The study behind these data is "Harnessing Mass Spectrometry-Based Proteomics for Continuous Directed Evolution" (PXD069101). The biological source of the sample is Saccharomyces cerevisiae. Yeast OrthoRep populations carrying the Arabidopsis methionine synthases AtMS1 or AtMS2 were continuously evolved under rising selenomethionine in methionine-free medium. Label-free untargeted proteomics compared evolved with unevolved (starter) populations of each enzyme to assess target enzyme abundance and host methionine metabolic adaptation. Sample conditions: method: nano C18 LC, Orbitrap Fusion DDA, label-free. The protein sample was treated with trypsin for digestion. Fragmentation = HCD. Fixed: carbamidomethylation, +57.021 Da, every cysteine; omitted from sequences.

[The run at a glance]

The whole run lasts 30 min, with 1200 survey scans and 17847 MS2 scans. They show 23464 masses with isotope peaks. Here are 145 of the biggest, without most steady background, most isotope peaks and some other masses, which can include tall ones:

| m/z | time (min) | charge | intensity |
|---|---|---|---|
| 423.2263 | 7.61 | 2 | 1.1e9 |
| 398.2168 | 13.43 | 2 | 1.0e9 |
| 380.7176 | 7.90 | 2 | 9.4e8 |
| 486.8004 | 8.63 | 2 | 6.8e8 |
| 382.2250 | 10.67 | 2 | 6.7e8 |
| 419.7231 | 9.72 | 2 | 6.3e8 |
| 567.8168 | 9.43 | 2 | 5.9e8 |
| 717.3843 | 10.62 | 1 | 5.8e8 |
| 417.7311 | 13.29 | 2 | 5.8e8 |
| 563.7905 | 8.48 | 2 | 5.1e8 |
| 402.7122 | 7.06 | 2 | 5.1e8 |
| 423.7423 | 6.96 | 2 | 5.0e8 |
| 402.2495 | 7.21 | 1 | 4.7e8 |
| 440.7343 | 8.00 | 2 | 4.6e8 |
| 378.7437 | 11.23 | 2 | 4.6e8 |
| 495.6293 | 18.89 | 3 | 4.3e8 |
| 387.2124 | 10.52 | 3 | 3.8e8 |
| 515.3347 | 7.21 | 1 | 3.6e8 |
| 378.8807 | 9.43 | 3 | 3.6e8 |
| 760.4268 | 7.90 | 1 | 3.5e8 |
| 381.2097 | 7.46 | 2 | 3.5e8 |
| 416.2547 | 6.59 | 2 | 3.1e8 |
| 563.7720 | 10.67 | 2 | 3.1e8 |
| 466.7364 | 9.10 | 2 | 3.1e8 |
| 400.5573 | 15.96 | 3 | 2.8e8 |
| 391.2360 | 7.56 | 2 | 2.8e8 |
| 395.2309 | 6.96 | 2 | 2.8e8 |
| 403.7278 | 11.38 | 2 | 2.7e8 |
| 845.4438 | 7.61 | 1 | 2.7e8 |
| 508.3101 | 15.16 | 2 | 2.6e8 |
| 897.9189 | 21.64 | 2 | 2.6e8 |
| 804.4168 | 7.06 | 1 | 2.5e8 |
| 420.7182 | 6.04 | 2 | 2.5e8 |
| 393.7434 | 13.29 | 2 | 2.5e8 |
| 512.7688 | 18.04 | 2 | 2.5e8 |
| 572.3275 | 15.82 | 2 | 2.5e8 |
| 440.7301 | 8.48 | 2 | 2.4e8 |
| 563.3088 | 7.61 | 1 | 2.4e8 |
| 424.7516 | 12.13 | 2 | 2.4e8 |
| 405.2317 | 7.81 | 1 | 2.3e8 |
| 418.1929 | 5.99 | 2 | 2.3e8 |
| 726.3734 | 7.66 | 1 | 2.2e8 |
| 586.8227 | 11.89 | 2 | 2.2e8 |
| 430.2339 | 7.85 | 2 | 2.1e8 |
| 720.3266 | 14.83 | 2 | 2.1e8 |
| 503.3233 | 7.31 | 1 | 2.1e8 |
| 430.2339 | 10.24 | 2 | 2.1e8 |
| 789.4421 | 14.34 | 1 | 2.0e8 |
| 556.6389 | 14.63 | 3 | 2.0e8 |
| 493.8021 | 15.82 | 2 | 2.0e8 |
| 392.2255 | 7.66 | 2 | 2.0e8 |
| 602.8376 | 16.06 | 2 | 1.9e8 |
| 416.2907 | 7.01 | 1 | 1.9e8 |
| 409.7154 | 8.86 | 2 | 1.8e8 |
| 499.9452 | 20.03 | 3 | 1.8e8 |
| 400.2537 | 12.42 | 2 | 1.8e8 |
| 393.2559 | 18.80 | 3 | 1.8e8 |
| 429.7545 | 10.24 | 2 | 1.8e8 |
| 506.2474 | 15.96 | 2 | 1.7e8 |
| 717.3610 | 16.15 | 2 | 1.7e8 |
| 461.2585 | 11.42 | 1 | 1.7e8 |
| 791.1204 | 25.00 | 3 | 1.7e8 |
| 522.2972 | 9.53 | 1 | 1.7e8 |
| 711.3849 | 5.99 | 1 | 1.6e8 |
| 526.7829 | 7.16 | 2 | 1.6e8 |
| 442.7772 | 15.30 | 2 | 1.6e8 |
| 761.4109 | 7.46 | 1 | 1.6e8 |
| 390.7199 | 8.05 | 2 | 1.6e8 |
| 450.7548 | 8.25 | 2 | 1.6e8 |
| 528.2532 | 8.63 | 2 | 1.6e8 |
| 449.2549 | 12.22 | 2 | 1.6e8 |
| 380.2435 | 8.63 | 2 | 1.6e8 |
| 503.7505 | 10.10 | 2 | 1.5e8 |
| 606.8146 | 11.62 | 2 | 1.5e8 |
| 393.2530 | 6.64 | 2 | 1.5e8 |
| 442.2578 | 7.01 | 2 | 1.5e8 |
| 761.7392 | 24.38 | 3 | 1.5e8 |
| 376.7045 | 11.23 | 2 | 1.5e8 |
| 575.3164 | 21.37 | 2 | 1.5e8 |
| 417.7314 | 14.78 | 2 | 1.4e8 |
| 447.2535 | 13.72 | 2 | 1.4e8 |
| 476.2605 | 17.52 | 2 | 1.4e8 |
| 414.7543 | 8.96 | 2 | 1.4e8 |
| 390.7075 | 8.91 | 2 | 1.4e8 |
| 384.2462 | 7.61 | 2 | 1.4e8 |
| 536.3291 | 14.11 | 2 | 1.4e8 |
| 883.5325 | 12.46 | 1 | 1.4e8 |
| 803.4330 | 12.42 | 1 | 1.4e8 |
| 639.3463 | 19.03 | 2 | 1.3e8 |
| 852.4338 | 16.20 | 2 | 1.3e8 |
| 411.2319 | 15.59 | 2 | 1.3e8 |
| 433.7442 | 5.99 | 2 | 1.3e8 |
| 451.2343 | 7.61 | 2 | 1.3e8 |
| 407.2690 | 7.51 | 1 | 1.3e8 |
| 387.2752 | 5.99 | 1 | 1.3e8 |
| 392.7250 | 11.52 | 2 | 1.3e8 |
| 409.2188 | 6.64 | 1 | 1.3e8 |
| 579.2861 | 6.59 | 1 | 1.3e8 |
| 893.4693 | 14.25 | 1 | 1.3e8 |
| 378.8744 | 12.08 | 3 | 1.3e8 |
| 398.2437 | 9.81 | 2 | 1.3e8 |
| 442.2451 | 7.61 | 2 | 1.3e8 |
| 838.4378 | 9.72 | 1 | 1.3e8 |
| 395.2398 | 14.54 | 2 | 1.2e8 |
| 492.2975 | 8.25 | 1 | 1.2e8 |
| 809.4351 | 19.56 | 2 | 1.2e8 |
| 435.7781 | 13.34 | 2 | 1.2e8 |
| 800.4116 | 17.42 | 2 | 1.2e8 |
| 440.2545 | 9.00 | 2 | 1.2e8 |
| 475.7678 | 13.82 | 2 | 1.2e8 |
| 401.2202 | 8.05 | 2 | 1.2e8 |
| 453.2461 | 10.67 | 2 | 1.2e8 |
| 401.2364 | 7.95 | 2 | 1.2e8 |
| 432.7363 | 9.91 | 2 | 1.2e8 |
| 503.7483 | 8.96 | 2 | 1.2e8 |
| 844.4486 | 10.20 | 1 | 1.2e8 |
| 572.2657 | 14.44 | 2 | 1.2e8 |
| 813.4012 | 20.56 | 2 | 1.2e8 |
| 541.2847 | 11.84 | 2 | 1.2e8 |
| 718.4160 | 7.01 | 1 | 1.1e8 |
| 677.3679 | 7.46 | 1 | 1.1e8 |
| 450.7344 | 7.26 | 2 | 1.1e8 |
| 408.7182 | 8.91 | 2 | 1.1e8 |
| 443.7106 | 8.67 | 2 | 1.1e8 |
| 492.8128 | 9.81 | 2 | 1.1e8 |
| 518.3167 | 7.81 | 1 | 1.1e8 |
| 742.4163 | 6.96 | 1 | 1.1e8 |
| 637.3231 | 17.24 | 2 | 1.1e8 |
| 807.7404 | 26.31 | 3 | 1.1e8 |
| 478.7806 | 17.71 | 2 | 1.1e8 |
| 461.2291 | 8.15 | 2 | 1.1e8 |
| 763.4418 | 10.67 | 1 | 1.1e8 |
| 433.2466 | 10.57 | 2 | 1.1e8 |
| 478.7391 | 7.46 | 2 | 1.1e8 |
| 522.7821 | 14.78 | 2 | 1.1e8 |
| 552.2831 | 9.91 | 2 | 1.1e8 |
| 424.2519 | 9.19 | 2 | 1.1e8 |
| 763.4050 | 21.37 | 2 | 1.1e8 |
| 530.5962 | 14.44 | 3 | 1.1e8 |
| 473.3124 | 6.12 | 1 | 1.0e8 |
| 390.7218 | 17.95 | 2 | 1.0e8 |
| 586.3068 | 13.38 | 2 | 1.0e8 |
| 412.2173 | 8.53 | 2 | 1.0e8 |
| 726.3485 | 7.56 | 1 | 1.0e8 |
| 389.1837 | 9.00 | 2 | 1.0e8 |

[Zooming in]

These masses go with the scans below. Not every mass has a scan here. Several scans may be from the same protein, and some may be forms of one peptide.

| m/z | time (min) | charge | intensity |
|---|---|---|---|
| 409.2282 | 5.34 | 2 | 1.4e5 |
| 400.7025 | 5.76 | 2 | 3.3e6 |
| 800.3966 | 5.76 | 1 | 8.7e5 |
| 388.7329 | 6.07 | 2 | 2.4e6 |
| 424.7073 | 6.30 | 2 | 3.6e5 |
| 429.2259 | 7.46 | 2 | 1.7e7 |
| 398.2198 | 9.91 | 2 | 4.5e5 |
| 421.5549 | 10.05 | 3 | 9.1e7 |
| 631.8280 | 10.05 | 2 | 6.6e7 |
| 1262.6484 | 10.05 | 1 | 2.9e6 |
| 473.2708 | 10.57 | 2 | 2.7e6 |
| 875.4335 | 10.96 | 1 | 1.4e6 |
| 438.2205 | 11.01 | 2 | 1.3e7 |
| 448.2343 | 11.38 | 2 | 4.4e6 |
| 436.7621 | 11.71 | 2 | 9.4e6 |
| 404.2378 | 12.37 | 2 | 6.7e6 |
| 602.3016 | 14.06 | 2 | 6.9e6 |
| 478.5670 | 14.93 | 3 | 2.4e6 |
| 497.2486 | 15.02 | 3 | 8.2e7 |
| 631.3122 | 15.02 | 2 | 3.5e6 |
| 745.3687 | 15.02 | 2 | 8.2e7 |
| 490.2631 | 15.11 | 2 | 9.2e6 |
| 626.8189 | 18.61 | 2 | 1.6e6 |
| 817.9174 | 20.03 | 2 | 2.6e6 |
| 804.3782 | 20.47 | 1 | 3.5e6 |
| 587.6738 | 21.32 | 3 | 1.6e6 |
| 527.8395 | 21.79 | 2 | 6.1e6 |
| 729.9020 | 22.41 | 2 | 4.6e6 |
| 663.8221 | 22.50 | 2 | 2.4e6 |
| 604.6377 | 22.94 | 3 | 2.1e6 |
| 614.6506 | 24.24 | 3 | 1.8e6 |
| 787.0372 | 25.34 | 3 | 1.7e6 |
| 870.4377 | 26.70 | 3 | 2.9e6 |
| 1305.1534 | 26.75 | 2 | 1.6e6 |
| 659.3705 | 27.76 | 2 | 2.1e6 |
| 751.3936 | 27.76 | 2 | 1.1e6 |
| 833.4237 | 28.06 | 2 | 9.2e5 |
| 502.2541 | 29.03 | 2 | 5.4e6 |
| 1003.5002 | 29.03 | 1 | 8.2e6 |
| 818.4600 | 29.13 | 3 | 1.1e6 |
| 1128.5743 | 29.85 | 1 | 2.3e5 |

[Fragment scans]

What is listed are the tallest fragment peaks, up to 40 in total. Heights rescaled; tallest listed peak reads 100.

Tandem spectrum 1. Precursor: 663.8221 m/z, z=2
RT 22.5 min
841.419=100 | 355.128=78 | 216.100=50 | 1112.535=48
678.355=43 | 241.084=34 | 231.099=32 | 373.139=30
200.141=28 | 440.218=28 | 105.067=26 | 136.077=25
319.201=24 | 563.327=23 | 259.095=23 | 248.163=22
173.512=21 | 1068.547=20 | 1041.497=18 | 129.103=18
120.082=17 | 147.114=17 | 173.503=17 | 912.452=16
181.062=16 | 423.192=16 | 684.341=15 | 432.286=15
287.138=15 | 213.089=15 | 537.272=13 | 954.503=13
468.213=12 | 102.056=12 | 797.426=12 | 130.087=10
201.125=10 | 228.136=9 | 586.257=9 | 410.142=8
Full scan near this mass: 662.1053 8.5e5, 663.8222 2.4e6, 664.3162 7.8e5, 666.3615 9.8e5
Identified fragments: 147.114 y1 +K, 248.163 y2 +T, 319.201 y3 +A, 432.286 y4 +L, 563.327 y5 +M, 678.355 y6 +D, 841.419 y7 +Y, 954.503 y8 +I, 1068.547 y9 +N, 259.095 b2 +EE, 373.139 b3 +N, 129.103 y1-H2O, 130.087 y1-NH3, 241.084 b2-H2O, 355.128 b3-H2O, 468.213 b4-H2O, 102.056 a1, 231.099 a2, 200.141 int(NI-CO), 228.136 int(NI), 410.142 int(YDM), 136.077 Y immonium
Proposed sequence: EENIYDMLATK
P(correct): 99%

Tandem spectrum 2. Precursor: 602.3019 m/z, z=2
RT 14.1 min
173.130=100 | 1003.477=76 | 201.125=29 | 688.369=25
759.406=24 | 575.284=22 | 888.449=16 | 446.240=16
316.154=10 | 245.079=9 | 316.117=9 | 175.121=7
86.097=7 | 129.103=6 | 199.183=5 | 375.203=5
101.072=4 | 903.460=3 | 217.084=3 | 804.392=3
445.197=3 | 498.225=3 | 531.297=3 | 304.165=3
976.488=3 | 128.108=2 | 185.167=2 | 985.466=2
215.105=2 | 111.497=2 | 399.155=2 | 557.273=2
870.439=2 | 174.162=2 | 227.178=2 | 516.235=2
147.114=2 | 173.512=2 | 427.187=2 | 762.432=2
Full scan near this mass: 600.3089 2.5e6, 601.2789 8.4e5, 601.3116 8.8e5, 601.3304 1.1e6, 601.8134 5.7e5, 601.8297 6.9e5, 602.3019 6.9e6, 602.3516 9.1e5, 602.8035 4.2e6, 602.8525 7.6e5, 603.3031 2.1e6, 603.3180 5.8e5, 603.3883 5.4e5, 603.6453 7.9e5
Identified fragments: 175.121 y1 +R, 304.165 y2 +E, 375.203 y3 +A, 446.240 y4 +A, 575.284 y5 +E, 688.369 y6 +L, 759.406 y7 +A, 888.449 y8 +E, 1003.477 y9 +D, 201.125 b2 +TV, 316.154 b3 +D, 445.197 b4 +E, 516.235 b5 +A, 557.273 y5-H2O, 870.439 y8-H2O, 985.466 y9-H2O, 427.187 b4-H2O, 498.225 b5-H2O, 173.130 a2, 215.105 int(VD), 217.084 int(DE-CO), 245.079 int(DE), 316.117 int(DEA), 86.097 L/I immonium
Proposed sequence: TVDEALEAAER
P(correct): 99%

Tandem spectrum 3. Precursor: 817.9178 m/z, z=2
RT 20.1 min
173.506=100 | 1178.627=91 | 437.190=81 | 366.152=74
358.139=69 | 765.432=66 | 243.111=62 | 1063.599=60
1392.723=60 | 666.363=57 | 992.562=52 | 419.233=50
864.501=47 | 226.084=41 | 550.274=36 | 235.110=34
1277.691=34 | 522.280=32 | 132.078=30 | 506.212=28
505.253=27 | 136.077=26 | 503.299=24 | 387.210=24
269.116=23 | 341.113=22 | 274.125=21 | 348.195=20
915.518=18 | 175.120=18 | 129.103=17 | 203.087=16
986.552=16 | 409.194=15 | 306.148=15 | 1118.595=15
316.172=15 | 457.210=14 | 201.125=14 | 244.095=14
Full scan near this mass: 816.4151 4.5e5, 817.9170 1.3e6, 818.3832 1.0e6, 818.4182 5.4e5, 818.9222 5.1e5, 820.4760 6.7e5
Identified fragments: 175.120 y1 +R, 503.299 y4 +NTL, 666.363 y5 +Y, 765.432 y6 +V, 864.501 y7 +V, 992.562 y8 +Q, 1063.599 y9 +A, 1178.627 y10 +D, 1277.691 y11 +V, 1392.723 y12 +D, 243.111 b2 +NQ, 358.139 b3 +D, 457.210 b4 +V, 226.084 b2-NH3, 341.113 b3-NH3, 244.095 int(QD), 136.077 Y immonium
Proposed sequence: NQDVDAQVVYNTLR
P(correct): 99%

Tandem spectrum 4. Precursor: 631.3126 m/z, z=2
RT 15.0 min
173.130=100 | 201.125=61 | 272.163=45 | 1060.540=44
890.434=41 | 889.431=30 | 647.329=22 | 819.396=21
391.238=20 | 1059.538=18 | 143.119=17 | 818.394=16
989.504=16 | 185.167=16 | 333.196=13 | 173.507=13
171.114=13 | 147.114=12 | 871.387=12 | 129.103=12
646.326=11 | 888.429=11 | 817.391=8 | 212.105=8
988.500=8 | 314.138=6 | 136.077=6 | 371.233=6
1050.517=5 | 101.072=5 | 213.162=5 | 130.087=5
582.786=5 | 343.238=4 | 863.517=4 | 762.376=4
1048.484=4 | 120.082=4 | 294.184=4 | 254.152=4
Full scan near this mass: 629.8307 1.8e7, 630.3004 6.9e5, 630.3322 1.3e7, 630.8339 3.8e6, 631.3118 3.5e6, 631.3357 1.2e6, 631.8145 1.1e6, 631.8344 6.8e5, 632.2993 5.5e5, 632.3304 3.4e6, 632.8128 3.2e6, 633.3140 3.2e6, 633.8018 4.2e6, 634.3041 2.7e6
Identified fragments: 147.114 y1 +K, 294.184 y2 +F, 391.238 y3 +P, 1050.517 y9, 582.786 y10(2+) +N, 212.105 b2 +PN, 871.387 b8, 129.103 y1-H2O, 130.087 y1-NH3, 120.082 F immonium
Proposed sequence: PNADKETDPFK
P(correct): 80%

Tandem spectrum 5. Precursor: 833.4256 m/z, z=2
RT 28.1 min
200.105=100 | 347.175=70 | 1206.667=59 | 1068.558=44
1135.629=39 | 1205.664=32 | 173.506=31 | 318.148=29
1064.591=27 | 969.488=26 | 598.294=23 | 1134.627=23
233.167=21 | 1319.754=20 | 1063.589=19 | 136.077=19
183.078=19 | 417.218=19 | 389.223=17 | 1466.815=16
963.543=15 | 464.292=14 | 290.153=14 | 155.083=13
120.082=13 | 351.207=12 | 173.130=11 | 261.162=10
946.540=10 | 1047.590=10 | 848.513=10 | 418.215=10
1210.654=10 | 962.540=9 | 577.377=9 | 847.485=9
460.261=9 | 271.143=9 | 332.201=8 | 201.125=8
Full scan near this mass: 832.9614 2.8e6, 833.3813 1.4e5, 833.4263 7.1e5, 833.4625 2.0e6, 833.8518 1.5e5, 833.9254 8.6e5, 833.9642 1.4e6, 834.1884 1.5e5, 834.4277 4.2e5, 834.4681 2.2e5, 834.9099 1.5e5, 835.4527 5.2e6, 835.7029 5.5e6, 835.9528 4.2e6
Identified fragments: 598.294 y5, 969.488 b9, 1068.558 b10 +V, 120.082 F immonium, 136.077 Y immonium
Proposed sequence: HGSQLFGLEVPGYVY
P(correct): 35%

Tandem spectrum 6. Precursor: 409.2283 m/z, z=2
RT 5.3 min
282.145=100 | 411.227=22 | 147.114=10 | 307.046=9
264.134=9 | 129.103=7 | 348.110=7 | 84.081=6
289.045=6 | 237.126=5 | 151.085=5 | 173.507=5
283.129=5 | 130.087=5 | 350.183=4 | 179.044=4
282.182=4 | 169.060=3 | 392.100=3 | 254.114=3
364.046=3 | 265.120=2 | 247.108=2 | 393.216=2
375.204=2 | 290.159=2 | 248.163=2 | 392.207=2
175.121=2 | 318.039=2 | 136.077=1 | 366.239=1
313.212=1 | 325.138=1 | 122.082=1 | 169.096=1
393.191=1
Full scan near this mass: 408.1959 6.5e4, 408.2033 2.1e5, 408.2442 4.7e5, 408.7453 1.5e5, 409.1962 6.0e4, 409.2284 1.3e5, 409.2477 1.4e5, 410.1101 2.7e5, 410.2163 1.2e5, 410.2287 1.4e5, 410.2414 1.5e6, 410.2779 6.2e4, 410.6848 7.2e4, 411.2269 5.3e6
Identified fragments: no assignments
Proposed sequence: unidentified

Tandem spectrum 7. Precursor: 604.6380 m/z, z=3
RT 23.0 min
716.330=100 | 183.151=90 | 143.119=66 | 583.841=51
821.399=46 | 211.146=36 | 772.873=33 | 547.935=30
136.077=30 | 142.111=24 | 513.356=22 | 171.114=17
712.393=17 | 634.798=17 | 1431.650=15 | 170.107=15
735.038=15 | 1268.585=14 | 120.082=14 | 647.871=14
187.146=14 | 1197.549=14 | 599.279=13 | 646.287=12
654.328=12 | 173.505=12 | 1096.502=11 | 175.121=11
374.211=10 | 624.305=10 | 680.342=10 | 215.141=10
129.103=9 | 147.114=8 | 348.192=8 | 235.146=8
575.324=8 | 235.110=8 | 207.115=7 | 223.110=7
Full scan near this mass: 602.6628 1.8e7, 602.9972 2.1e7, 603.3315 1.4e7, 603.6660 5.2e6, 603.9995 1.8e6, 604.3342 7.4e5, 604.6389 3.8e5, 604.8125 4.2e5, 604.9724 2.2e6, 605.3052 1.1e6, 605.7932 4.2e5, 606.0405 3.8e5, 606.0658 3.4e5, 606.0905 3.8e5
Identified fragments: 147.114 y1 +K, 348.192 y3 +NS, 646.287 y5 +FE(+21.98), 1096.502 y9, 1197.549 y10 +T, 599.279 y10(2+), 1268.585 y11 +A, 634.798 y11(2+), 1431.650 y12 +Y, 716.330 y12(2+), 772.873 y13(2+) +I, 821.399 y14(2+) +P, 547.935 y14(3+), 171.114 b2 +AV, 129.103 y1-H2O, 143.119 a2, 183.151 int(PI-CO), 207.115 int(YA-CO), 211.146 int(PI), 235.110 int(YA), 374.211 int(PIY), 120.082 F immonium, 136.077 Y immonium
Proposed sequence: AVPIYATTSYVFENSK, carrying a sodium ion in place of a proton (+21.982 Da) at an undetermined site
P(correct): 90%

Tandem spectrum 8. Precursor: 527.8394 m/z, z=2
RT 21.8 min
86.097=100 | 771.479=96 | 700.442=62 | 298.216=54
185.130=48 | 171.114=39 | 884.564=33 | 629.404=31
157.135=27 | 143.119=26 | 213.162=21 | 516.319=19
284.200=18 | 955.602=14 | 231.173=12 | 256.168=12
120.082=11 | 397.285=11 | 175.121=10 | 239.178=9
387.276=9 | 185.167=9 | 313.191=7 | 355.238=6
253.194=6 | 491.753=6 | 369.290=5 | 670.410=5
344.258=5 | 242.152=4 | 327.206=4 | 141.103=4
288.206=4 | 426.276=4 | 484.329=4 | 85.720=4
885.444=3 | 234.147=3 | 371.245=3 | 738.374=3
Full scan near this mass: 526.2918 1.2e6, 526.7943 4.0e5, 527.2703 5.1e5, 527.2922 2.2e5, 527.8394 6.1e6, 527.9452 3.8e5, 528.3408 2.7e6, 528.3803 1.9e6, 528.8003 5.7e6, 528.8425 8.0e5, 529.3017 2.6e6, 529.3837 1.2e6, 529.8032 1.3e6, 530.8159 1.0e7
Identified fragments: 175.121 y1 +R, 288.206 y2 +I, 387.276 y3 +V, 516.319 y4 +E, 629.404 y5 +L, 700.442 y6 +A, 771.479 y7 +A, 884.564 y8 +I, 955.602 y9 +A, 171.114 b2 +VA, 284.200 b3 +I, 355.238 b4 +A, 426.276 b5 +A, 143.119 a2, 157.135 int(AI-CO), 185.130 int(AI), 185.167 int(VI-CO), 213.162 int(VI), 256.168 int(AIA), 327.206 int(AIAA), 86.097 L/I immonium
Proposed sequence: VAIAALEVIR
P(correct): 99%

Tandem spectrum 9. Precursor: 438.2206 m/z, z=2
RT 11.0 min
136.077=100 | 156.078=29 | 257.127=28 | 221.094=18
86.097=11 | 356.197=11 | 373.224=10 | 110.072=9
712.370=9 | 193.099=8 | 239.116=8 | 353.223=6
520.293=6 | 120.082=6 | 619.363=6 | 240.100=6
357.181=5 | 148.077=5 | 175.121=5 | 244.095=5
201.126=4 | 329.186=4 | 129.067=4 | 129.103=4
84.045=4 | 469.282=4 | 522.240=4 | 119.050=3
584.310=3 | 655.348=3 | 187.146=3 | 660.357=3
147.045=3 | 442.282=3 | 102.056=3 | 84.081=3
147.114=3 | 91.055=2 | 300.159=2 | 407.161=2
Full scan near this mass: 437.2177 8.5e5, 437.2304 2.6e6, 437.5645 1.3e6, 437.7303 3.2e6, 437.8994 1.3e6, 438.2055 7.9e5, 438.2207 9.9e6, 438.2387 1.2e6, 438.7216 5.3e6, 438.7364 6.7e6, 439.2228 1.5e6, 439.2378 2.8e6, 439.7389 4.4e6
Identified fragments: 156.078 y1 +H, 257.127 y2 +T, 356.197 y3 +V, 469.282 y4 +I, 584.310 y5 +D, 655.348 y6 +A, 712.370 y7 +G, 221.094 b2 +YG, 407.161 b4 +AD, 239.116 y2-H2O, 193.099 a2, 129.067 int(GA), 201.126 int(VT), 244.095 int(GAD), 300.159 int(ADI), 357.181 int(GADI), 86.097 L/I immonium, 110.072 H immonium, 136.077 Y immonium
Proposed sequence: YGADIVTH
P(correct): 99%

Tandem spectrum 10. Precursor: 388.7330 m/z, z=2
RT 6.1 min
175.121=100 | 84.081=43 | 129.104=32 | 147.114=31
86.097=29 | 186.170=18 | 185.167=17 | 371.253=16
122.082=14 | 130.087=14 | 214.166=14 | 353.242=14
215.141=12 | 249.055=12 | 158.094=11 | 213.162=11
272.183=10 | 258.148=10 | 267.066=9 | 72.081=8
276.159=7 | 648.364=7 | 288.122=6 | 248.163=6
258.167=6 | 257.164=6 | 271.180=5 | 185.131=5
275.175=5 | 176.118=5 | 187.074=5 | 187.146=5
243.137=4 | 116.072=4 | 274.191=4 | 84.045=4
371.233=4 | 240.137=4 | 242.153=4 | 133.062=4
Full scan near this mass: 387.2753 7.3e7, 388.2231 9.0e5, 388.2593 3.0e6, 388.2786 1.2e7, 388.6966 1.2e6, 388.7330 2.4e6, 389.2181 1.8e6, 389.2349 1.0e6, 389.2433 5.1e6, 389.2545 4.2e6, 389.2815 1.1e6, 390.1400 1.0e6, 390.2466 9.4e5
Identified fragments: 147.114 y1 +K, 276.159 y2 +E, 648.364 y6, 129.104 y1-H2O, 130.087 y1-NH3, 258.148 y2-H2O, 242.153 b5-H2O(2+), 72.081 V immonium, 84.045 E-H2O immonium, 84.081 K-NH3 immonium
Proposed sequence: KSVSVEK
P(correct): 55%

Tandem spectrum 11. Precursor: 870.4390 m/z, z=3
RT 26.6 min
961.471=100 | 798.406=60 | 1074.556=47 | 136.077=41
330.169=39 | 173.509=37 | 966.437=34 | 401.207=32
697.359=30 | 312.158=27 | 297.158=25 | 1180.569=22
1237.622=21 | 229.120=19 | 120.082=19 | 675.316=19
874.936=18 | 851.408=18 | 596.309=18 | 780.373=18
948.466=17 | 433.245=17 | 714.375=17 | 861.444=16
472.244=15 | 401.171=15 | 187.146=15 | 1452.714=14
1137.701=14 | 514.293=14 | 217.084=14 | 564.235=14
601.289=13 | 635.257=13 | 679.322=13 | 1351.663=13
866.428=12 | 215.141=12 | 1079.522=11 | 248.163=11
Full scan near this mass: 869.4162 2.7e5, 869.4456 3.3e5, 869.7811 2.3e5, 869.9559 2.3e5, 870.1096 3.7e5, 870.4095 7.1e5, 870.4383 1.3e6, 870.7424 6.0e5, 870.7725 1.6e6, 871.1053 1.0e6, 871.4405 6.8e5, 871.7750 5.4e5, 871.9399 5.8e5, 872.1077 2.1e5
Identified fragments: 248.163 y2 +TK, 433.245 y4 +NA, 596.309 y5 +Y, 697.359 y6 +T, 798.406 y7 +T, 961.471 y8 +Y, 1074.556 y9 +L, 1237.622 y10 +Y, 1351.663 y11 +N, 1452.714 y12 +T, 874.936 y15(2+) +PAQ, 948.466 y16(2+) +F, 229.120 b2 +ID, 330.169 b3 +T, 514.293 b5 +LA, 714.375 b7 +AE, 861.444 b8 +F, 866.428 y15-NH3(2+), 312.158 b3-H2O, 187.146 int(TL-CO), 215.141 int(TL), 217.084 int(DT), 297.158 int(PAQ), 401.207 int(DTLA), 675.316 int(PAQTNY), 120.082 F immonium, 136.077 Y immonium
Proposed sequence: IDTLAAEFPAQTNYLYTTYNATK
P(correct): 99%

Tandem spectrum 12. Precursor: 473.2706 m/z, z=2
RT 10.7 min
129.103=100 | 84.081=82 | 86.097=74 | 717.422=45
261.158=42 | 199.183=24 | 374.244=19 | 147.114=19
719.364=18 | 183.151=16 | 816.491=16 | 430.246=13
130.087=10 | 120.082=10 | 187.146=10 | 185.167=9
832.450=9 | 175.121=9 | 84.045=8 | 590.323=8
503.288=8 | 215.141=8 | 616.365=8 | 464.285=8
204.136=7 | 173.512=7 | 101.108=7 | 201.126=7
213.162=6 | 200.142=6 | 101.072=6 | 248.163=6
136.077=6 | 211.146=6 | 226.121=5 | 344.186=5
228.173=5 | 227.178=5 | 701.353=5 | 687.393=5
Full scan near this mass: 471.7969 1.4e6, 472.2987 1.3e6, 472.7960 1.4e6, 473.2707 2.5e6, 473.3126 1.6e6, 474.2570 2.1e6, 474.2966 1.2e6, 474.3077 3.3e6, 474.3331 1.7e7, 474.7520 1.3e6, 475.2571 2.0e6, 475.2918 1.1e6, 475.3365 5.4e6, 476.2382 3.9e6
Identified fragments: 147.114 y1 +K, 374.244 y3 +NL, 590.323 y5 +TD, 719.364 y6 +E, 832.450 y7 +I, 227.178 b2 +II, 129.103 y1-H2O, 130.087 y1-NH3, 701.353 y6-H2O, 199.183 a2, 344.186 int(IET), 84.045 E-H2O immonium, 84.081 K-NH3 immonium, 86.097 L/I immonium, 101.108 K immonium
Proposed sequence: IIETDNLK
P(correct): 99%
Another precursor seems to contribute: KVTLELGGK [z=2] - 204.136 y2, 228.173 b2, 261.158 y3, 503.288 y5, 717.422 y7, 816.491 y8

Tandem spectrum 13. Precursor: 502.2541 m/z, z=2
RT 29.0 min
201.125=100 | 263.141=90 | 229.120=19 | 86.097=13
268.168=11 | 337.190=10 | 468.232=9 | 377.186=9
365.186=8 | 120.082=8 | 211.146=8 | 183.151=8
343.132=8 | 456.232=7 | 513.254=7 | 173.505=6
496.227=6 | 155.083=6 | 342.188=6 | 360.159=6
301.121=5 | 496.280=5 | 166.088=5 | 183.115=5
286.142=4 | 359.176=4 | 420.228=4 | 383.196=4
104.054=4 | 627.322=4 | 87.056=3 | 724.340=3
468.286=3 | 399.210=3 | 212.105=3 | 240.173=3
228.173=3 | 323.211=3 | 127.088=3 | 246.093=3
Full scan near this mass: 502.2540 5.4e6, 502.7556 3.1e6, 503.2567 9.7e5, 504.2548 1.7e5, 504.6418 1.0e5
Identified fragments: 166.088 y1 +F, 263.141 y2 +P, 377.186 y3 +N, 229.120 b2 +DL, 286.142 b3 +G, 383.196 b4 +P, 496.280 b5 +L, 627.322 b6 +M, 359.176 y3-H2O, 360.159 y3-NH3, 365.186 b4-H2O, 724.340 b7-NH3, 201.125 a2, 468.286 a5, 127.088 int(GP-CO), 155.083 int(GP), 183.151 int(PL-CO), 211.146 int(PL), 212.105 int(NP), 246.093 int(MN), 268.168 int(LGP), 342.188 int(PLM), 399.210 int(GPLM), 456.232 int(PLMN), 86.097 L/I immonium, 87.056 N immonium, 104.054 M immonium, 120.082 F immonium
Proposed sequence: DLGPLMNPF
P(correct): 99%

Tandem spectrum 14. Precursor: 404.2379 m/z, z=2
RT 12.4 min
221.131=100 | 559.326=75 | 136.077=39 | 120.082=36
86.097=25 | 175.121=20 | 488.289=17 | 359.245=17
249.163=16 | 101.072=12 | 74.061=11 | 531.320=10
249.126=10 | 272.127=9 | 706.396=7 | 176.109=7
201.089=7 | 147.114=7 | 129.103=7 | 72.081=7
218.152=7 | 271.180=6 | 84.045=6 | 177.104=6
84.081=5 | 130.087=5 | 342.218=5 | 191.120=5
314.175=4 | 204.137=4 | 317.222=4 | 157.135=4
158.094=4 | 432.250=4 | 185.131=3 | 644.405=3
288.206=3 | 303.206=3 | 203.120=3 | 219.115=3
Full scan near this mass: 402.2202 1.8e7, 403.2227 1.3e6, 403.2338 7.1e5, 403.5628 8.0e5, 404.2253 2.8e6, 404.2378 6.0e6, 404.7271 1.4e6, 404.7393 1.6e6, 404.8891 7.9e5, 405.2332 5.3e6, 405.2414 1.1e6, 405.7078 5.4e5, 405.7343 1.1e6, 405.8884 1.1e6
Identified fragments: 147.114 y1 +K, 204.137 y2 +G, 303.206 y3 +V, 432.250 y4 +E, 531.320 y5 +V, 644.405 y6 +L, 129.103 y1-H2O, 130.087 y1-NH3, 249.163 a2, 72.081 V immonium, 84.045 E-H2O immonium, 84.081 K-NH3 immonium, 86.097 L/I immonium, 136.077 Y immonium
Proposed sequence: YLVEVGK
P(correct): 80%
Other candidates: YIVDVAK (10%)
More than one peptide fits the precursor and some of the fragments.

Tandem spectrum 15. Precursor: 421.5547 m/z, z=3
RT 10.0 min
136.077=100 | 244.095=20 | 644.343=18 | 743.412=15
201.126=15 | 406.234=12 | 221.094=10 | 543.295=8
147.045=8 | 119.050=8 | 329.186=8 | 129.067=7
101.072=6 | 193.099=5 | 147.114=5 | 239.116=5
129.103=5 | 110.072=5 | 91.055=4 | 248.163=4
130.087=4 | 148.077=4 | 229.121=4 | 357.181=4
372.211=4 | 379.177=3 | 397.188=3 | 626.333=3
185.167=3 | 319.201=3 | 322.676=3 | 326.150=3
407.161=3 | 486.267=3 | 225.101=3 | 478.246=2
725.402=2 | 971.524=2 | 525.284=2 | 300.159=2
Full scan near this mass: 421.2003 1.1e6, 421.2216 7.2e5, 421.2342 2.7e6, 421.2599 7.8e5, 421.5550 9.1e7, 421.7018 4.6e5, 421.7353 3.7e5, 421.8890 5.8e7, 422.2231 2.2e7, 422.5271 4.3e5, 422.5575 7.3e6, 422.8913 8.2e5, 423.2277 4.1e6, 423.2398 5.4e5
Compared with scan 9, this peptide measures about 387.22 Da heavier. Recurring here: that scan's b2 and b4. Shifted by that mass: that scan's y1 to 543.295 (y5 here), y2 to 644.343 (y6 here), y3 to 743.412 (y7 here), y5 to 971.524 (y9 here).
Identified fragments: 147.114 y1 +K, 248.163 y2 +T, 319.201 y3 +A, 406.234 y4 +S, 543.295 y5 +H, 644.343 y6 +T, 322.676 y6(2+), 743.412 y7 +V, 372.211 y7(2+), 971.524 y9 +DI, 486.267 y9(2+), 221.094 b2 +YG, 407.161 b4 +AD, 129.103 y1-H2O, 130.087 y1-NH3, 525.284 y5-H2O, 626.333 y6-H2O, 725.402 y7-H2O, 193.099 a2, 101.072 int(GA-CO), 129.067 int(GA), 201.126 int(VT), 225.101 int(HS), 229.121 int(DI), 239.116 int(TH), 244.095 int(GAD), 300.159 int(ADI), 326.150 int(THS), 357.181 int(GADI), 397.188 int(THSA), 110.072 H immonium, 136.077 Y immonium
Proposed sequence: YGADIVTHSATK
P(correct): 99%

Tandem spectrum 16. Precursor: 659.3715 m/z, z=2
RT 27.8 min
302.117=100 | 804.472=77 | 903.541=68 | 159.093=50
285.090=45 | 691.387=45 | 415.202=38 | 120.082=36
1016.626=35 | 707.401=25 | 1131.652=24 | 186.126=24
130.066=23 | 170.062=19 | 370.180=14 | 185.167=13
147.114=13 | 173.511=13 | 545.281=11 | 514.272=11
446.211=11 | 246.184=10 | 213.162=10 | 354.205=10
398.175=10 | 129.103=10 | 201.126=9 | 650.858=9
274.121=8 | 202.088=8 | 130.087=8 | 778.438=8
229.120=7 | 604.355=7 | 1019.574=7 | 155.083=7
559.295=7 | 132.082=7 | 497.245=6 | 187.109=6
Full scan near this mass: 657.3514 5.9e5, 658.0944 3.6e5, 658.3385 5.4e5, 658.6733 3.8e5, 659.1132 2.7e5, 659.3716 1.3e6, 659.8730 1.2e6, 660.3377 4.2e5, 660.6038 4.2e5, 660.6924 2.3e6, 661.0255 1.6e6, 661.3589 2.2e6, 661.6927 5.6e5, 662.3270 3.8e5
Identified fragments: 147.114 y1 +K, 246.184 y2 +V, 604.355 y5 +NML, 691.387 y6 +S, 804.472 y7 +L, 903.541 y8 +V, 1016.626 y9 +I, 1131.652 y10 +D, 302.117 b2 +WD, 415.202 b3 +I, 514.272 b4 +V, 129.103 y1-H2O, 130.087 y1-NH3, 274.121 a2, 650.858 precursor-NH3(2+), 185.167 int(IV-CO), 201.126 int(LS), 213.162 int(IV), 229.120 int(DI), 446.211 int(LSNM), 159.093 W immonium
Proposed sequence: WDIVLSNMLVK
P(correct): 99%

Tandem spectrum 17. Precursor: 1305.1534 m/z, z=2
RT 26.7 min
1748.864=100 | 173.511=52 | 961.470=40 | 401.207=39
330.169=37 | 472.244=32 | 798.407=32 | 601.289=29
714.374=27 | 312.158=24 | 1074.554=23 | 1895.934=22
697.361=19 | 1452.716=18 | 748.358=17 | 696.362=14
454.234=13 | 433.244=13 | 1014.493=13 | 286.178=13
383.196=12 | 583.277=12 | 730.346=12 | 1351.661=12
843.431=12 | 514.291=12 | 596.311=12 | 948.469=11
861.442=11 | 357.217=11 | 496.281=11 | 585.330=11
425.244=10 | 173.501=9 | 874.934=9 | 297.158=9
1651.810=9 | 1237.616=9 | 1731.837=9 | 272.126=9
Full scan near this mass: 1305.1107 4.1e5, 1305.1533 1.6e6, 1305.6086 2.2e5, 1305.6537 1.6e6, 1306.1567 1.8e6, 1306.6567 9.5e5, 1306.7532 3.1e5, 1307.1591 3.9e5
Same neutral mass as scan 11, at another charge and at about the same time. Shared peaks include that scan's y7, y8, y9, y10, y11, y12, y15(2+) and y16(2+).
Identified fragments: 433.244 y4, 596.311 y5 +Y, 697.361 y6 +T, 798.407 y7 +T, 961.470 y8 +Y, 1074.554 y9 +L, 1237.616 y10 +Y, 1351.661 y11 +N, 1452.716 y12 +T, 1651.810 y14 +AQ, 1748.864 y15 +P, 874.934 y15(2+), 1895.934 y16 +F, 948.469 y16(2+), 330.169 b3 +IDT, 514.291 b5 +LA, 585.330 b6 +A, 714.374 b7 +E, 861.442 b8 +F, 1731.837 y15-NH3, 312.158 b3-H2O, 425.244 b4-H2O, 496.281 b5-H2O, 696.362 b7-H2O, 843.431 b8-H2O, 272.126 int(AAE), 286.178 int(TLA), 297.158 int(PAQ), 357.217 int(TLAA), 401.207 int(DTLA)
Proposed sequence: IDTLAAEFPAQTNYLYTTYNATK
P(correct): 98%

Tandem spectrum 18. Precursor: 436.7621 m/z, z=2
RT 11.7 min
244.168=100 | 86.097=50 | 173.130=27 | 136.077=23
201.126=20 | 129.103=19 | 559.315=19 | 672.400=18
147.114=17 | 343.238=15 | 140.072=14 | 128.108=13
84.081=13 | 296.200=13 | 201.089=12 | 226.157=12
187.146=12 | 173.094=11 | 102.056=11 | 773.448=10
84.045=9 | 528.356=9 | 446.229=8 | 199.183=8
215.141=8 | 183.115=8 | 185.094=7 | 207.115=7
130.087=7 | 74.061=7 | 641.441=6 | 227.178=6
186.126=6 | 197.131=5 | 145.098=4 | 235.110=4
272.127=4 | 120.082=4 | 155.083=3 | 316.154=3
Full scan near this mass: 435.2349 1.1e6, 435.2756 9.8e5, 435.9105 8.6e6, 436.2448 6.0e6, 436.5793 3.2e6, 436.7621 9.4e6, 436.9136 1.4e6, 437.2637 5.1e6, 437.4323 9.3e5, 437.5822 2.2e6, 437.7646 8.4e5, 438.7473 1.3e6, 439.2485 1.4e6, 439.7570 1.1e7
Identified fragments: 147.114 y1 +K, 244.168 y2 +P, 446.229 y4 +SD, 559.315 y5 +L, 672.400 y6 +I, 773.448 y7 +T, 201.126 b2 +VT, 129.103 y1-H2O, 130.087 y1-NH3, 226.157 y2-H2O, 183.115 b2-H2O, 296.200 b3-H2O, 173.130 a2, 187.146 int(TI-CO), 197.131 int(TI-H2O), 199.183 int(IL-CO), 215.141 int(TI), 227.178 int(IL), 316.154 int(LSD), 74.061 T immonium, 84.081 K-NH3 immonium, 86.097 L/I immonium
Proposed sequence: VTILSDPK
P(correct): 99%

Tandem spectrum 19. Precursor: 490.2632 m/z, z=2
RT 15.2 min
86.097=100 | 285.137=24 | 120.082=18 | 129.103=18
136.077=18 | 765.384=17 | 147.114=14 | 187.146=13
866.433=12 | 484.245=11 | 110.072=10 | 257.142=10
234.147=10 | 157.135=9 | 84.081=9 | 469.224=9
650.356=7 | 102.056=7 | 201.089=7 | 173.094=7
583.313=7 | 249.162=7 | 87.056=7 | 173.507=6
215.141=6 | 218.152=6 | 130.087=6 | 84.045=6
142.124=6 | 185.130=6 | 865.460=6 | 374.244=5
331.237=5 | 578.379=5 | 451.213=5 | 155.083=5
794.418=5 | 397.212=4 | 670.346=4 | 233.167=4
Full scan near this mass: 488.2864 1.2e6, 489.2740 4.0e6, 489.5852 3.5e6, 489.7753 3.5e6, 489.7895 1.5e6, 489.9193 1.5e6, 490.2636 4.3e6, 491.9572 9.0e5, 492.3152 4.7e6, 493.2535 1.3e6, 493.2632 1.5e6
Identified fragments: 147.114 y1 +K, 374.244 y3 +NL, 650.356 y5 +FE, 765.384 y6 +D, 866.433 y7 +T, 215.141 b2 +LT, 129.103 y1-H2O, 130.087 y1-NH3, 187.146 a2, 84.045 E-H2O immonium, 84.081 K-NH3 immonium, 86.097 L/I immonium, 87.056 N immonium, 102.056 E immonium, 120.082 F immonium
Proposed sequence: LTDFENLK
P(correct): 99%

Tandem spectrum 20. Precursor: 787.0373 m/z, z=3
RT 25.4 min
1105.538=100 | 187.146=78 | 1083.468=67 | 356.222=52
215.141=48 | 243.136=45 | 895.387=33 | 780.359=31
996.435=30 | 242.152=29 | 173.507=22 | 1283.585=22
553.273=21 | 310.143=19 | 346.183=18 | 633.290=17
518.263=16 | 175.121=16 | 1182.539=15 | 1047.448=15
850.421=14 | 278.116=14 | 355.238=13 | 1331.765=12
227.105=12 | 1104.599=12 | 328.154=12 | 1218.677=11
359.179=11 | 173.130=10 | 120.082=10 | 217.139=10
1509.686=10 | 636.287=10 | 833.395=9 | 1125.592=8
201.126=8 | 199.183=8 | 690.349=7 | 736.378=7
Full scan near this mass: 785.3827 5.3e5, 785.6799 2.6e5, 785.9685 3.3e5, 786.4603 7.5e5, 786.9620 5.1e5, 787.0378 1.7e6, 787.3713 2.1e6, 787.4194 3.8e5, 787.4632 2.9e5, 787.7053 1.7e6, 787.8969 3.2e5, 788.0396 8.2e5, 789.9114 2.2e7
Identified fragments: 175.121 y1 +R, 518.263 y4 +EVD, 633.290 y5 +D, 780.359 y6 +F, 895.387 y7 +D, 996.435 y8 +T, 1083.468 y9 +S, 1182.539 y10 +V, 1283.585 y11 +T, 1509.686 y13 +PE, 215.141 b2 +TI, 346.183 b3 +M, 736.378 b6 +INY, 850.421 b7 +N, 833.395 b7-NH3, 187.146 a2, 173.130 int(TV-CO), 201.126 int(TV), 227.105 int(PE), 278.116 int(NY), 310.143 int(PET-H2O), 328.154 int(PET), 359.179 int(MIN), 120.082 F immonium
Proposed sequence: TIMINYNPETVSTDFDEVDR
P(correct): 99%

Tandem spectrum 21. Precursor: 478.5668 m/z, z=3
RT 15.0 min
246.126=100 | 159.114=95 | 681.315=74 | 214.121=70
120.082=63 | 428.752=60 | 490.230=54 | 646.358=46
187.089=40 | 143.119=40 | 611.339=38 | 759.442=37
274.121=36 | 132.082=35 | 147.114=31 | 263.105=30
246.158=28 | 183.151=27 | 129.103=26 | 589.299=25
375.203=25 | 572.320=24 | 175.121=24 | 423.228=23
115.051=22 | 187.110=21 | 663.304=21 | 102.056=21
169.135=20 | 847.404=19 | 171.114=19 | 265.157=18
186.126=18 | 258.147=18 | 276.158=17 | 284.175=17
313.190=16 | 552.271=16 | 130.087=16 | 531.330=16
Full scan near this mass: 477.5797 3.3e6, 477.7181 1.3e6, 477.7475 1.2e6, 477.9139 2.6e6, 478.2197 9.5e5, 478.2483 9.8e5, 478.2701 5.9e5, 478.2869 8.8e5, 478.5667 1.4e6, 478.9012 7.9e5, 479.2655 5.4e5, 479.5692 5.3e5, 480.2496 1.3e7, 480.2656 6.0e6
Identified fragments: 147.114 y1 +K, 284.175 y2 +H, 611.339 y5 +PVM, 187.110 b2 +SV, 129.103 y1-H2O, 130.087 y1-NH3, 159.114 a2, 120.082 F immonium
Proposed sequence: SVFDATSDPVMHK
P(correct): 90%

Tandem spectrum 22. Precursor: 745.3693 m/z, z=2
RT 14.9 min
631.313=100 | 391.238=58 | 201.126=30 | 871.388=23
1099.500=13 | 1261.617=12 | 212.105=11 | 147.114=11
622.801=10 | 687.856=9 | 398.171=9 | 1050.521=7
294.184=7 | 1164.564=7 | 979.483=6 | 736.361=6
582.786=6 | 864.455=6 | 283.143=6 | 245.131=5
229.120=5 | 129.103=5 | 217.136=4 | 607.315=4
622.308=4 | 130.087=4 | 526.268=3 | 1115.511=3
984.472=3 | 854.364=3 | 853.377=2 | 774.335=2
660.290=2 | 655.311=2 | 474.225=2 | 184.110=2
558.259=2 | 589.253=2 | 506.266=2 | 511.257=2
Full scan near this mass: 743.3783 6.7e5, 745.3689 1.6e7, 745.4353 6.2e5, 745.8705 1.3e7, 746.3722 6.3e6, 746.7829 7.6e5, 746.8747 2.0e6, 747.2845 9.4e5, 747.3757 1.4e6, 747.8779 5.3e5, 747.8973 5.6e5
Identified fragments: 147.114 y1 +K, 294.184 y2 +F, 391.238 y3 +P, 506.266 y4 +D, 607.315 y5 +T, 736.361 y6 +E, 864.455 y7 +K, 979.483 y8 +D, 1050.521 y9 +A, 1164.564 y10 +N, 582.786 y10(2+), 1261.617 y11 +P, 631.313 y11(2+), 687.856 y12(2+) +L, 229.120 b2 +DL, 511.257 b5 +PNA, 984.472 b9, 1099.500 b10 +D, 129.103 y1-H2O, 130.087 y1-NH3, 622.308 y11-H2O(2+), 622.801 y11-NH3(2+), 201.126 a2, 184.110 int(PN-CO), 212.105 int(PN), 217.136 int(PF-CO), 245.131 int(PF), 283.143 int(PNA), 398.171 int(PNAD), 474.225 int(DKET), 526.268 int(PNADK), 655.311 int(PNADKE)
Proposed sequence: DLPNADKETDPFK
P(correct): 99%

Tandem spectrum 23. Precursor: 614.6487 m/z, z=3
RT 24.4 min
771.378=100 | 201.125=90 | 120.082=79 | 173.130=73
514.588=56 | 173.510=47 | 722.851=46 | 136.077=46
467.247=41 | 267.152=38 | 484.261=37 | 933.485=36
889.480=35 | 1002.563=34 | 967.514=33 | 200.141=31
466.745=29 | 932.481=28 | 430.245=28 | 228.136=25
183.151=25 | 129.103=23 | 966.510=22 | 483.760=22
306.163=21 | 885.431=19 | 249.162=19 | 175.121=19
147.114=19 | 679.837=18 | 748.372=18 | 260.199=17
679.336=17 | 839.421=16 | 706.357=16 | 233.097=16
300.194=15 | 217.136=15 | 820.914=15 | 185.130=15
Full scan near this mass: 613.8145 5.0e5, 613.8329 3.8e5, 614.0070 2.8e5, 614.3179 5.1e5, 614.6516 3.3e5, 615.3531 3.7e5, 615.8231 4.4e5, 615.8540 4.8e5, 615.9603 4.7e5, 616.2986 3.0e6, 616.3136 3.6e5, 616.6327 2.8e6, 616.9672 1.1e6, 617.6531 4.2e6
Identified fragments: 175.121 y1 +R, 430.245 y4 +PAS, 706.357 y6 +FE, 185.130 b2 +LA, 933.485 b9-H2O, 120.082 F immonium, 136.077 Y immonium
Proposed sequence: LAAQIFGSYNAFEPASR
P(correct): 70%

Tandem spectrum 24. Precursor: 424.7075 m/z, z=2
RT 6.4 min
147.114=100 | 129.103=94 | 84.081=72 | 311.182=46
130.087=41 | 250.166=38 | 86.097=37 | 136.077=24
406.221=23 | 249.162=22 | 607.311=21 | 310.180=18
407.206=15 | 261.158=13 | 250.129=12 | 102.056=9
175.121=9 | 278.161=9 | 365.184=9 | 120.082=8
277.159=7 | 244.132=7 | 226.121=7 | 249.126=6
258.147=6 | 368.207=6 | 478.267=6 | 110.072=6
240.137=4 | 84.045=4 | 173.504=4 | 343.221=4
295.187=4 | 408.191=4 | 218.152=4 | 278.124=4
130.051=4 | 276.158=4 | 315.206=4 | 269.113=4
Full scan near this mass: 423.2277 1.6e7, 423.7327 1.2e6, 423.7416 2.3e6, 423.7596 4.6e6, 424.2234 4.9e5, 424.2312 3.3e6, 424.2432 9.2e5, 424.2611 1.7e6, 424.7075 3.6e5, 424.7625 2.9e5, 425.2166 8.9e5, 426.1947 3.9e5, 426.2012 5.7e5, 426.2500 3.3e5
Identified fragments: 147.114 y1 +K, 218.152 y2 +A, 130.051 b1 +(+42.01)-S, 129.103 y1-H2O, 130.087 y1-NH3, 102.056 a1, 84.045 E-H2O immonium, 84.081 K-NH3 immonium
Proposed sequence: (+42.01)-SEEDKAK
P(correct): 90%

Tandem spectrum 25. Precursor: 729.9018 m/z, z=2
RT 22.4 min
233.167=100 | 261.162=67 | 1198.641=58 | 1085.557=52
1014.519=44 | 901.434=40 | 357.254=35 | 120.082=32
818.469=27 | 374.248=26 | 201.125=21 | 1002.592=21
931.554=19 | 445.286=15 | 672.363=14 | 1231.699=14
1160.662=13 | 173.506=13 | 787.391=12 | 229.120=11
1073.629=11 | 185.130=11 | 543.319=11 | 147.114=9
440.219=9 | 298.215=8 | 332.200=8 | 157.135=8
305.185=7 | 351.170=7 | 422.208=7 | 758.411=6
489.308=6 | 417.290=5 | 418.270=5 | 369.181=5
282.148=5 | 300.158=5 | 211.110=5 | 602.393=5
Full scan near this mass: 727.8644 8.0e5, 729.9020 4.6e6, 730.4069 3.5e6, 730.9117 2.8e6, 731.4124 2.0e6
Identified fragments: 147.114 y1 +K, 357.254 y3 +PI, 543.319 y5 +GE, 672.363 y6 +E, 787.391 y7 +D, 901.434 y8 +N, 1014.519 y9 +L, 1085.557 y10 +A, 1198.641 y11 +L, 261.162 b2 +FI, 374.248 b3 +L, 445.286 b4 +A, 233.167 a2, 417.290 a4, 157.135 int(LA-CO), 185.130 int(LA), 298.215 int(ILA), 120.082 F immonium
Proposed sequence: FILALNDEGEPIK
P(correct): 99%

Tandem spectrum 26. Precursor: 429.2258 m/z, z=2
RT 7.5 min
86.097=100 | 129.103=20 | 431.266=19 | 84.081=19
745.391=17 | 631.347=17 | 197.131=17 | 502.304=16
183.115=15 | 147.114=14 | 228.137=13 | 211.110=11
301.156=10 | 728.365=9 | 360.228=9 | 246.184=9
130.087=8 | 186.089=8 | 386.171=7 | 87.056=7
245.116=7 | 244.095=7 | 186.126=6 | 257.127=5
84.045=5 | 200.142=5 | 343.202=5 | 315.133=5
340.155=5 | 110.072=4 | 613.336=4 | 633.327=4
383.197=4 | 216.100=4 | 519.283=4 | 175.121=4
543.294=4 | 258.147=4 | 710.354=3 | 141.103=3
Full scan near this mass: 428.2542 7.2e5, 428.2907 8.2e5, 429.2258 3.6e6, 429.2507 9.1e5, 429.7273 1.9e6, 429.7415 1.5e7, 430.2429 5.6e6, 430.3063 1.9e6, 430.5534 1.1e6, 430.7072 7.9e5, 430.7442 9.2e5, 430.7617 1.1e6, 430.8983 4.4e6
Identified fragments: 147.114 y1 +K, 519.283 y4 +DKE, 633.327 y5 +N, 129.103 y1-H2O, 130.087 y1-NH3, 258.147 y2-H2O, 84.045 a1, 197.131 a2, 84.081 K-NH3 immonium, 86.097 L/I immonium, 87.056 N immonium
Proposed sequence: (-17.03)-QLNDKEK
P(correct): 99%

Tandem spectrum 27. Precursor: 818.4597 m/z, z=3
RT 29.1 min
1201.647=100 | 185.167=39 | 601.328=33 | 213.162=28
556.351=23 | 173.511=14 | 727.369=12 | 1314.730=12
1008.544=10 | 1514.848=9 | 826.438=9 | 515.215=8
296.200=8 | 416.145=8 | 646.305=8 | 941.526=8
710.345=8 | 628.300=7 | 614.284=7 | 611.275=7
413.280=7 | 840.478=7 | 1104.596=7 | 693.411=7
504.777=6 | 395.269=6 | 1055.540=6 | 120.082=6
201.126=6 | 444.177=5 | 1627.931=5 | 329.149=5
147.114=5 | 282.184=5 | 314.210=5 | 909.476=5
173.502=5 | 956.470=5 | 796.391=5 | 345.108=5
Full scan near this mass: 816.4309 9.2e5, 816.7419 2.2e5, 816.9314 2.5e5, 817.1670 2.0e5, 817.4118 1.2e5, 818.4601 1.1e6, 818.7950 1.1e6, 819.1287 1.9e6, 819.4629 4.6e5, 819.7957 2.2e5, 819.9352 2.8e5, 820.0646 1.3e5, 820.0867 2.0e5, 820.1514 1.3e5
Identified fragments: 147.114 y1 +K, 556.351 y5, 693.411 y6 +H, 840.478 y7 +F, 941.526 y8 +T, 1104.596 y9 +Y, 1201.647 y10 +P, 601.328 y10(2+), 1314.730 y11 +I, 1514.848 y13 +SL, 1627.931 y14 +I, 213.162 b2 +VL, 628.300 b6, 727.369 b7 +V, 826.438 b8 +V, 611.275 b6-NH3, 710.345 b7-NH3, 1008.544 b10-H2O, 185.167 a2, 201.126 int(IS), 296.200 int(ISL-H2O), 314.210 int(ISL), 329.149 int(NDV), 345.108 int(DND), 413.280 int(VISL), 416.145 int(ADND), 444.177 int(DNDV), 646.305 int(PYTFH), 120.082 F immonium
Proposed sequence: VLADNDVVISLIPYTFHPNVVK
P(correct): 99%

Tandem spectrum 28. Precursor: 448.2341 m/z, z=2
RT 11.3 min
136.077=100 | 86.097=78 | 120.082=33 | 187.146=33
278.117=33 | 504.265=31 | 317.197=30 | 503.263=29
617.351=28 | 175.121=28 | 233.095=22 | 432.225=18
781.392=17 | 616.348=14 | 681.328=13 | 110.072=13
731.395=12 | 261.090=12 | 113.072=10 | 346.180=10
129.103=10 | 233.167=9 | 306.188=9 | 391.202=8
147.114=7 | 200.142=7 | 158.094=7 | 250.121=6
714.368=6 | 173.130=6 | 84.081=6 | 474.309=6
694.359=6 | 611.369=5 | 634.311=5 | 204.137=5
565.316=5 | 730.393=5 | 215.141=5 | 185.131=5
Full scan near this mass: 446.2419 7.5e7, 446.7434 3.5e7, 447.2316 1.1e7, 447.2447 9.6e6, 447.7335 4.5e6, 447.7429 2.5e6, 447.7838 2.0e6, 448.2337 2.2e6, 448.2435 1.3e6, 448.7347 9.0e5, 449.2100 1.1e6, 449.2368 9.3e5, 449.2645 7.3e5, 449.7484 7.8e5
Identified fragments: 147.114 y1 +K, 204.137 y2 +G, 681.328 y7, 215.141 b2 +TL, 129.103 y1-H2O, 187.146 a2, 84.081 K-NH3 immonium, 86.097 L/I immonium, 120.082 F immonium
Proposed sequence: TLGEGSFGK
P(correct): 90%

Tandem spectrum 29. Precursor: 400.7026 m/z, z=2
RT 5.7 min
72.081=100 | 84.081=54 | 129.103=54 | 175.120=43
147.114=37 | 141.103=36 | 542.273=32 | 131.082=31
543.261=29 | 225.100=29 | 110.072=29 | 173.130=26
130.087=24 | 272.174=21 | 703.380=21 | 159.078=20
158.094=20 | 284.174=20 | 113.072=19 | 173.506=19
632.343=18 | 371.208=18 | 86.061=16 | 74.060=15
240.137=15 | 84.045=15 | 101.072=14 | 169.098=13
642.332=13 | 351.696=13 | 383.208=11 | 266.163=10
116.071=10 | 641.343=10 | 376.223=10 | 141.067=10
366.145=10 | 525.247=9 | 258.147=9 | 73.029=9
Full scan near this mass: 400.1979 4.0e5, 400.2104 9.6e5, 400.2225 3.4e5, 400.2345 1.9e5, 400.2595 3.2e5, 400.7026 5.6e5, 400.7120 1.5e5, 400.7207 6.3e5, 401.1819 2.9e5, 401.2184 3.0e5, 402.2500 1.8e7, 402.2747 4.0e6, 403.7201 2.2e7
Identified fragments: 147.114 y1 +K, 225.100 b2 +SH, 129.103 y1-H2O, 130.087 y1-NH3, 84.081 K-NH3 immonium, 110.072 H immonium
Proposed sequence: SHLDNSK
P(correct): 85%

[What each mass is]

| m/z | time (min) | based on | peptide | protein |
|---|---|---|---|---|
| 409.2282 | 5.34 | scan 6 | unlabelled | - |
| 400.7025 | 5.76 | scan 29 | SHLDNSK | RPN1 |
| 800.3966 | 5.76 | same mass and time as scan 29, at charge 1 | SHLDNSK | RPN1 |
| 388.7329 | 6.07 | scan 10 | KSVSVEK (uncertain) | - |
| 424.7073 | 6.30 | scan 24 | (+42.01)-SEEDKAK | NMT1 |
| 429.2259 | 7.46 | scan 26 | (-17.03)-QLNDKEK | MET17 |
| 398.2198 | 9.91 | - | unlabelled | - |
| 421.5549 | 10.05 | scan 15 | YGADIVTHSATK | MET17 |
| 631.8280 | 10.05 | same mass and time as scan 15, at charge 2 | YGADIVTHSATK | MET17 |
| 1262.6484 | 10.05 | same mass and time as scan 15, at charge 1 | YGADIVTHSATK | MET17 |
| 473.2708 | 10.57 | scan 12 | IIETDNLK | EFM4 |
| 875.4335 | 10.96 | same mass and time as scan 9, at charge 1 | YGADIVTH | MET17 |
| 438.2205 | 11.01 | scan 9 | YGADIVTH | MET17 |
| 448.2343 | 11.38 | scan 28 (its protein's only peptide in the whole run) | TLGEGSFGK | SNF1 (rests on one peptide) |
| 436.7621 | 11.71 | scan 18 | VTILSDPK | ADE17 |
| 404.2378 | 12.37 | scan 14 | YLVEVGK (uncertain) | - |
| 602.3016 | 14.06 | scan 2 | TVDEALEAAER | CPA2 |
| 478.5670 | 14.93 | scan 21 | SVFDATSDPVMHK | RPN1 |
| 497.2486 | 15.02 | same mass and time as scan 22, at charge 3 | DLPNADKETDPFK | MET17 |
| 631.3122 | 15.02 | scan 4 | PNADKETDPFK (uncertain) | MET17, if the peptide is right |
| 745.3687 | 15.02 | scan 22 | DLPNADKETDPFK | MET17 |
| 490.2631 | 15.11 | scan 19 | LTDFENLK | GAS5 |
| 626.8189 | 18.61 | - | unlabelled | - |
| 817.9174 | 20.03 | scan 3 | NQDVDAQVVYNTLR | EMC2 |
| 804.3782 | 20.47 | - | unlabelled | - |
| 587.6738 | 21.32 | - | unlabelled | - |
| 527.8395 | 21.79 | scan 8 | VAIAALEVIR | CAR2 |
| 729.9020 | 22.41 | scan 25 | FILALNDEGEPIK | RPN1 |
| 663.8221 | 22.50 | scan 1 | EENIYDMLATK | CCT8 |
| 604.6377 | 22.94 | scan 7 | AVPIYATTSYVFENSK with a sodium ion in place of a proton (+21.982 Da); the site is not settled | MET17 |
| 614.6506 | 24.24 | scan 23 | LAAQIFGSYNAFEPASR (uncertain) | COR1, if the peptide is right |
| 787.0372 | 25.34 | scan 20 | TIMINYNPETVSTDFDEVDR | CPA2 |
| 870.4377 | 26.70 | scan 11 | IDTLAAEFPAQTNYLYTTYNATK | CPA2 |
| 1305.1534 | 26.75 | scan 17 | IDTLAAEFPAQTNYLYTTYNATK | CPA2 |
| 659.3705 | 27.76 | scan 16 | WDIVLSNMLVK | MIC10 |
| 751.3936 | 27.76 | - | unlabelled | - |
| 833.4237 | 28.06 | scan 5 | HGSQLFGLEVPGYVY (only a guess) | MET17, if the peptide is right |
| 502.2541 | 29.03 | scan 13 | DLGPLMNPF | MET17 |
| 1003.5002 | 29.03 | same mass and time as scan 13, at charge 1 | DLGPLMNPF | MET17 |
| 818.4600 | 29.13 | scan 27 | VLADNDVVISLIPYTFHPNVVK | LYS9 |
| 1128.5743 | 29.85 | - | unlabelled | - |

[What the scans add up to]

- Scans 2, 11, 17 and 20: 3 peptides of Carbamoyl phosphate synthase arginine-specific large chain (CPA2, P03965). These scans cover residues 172-182, 549-571 and 615-634 of its 1118 residues.
- Scans 7, 9, 13, 15, 22 and 26: 6 peptides of Homocysteine/cysteine synthase (MET17, P06106). These scans cover residues 26-41, 198-209, 272-280, 351-363 and 399-405 of its 444 residues. Scans 4 and 5 may belong here too.
- Scans 21, 25 and 29: 3 peptides of 26S proteasome regulatory subunit RPN1 (RPN1, P38764). These scans cover residues 296-308, 360-366 and 912-924 of its 993 residues.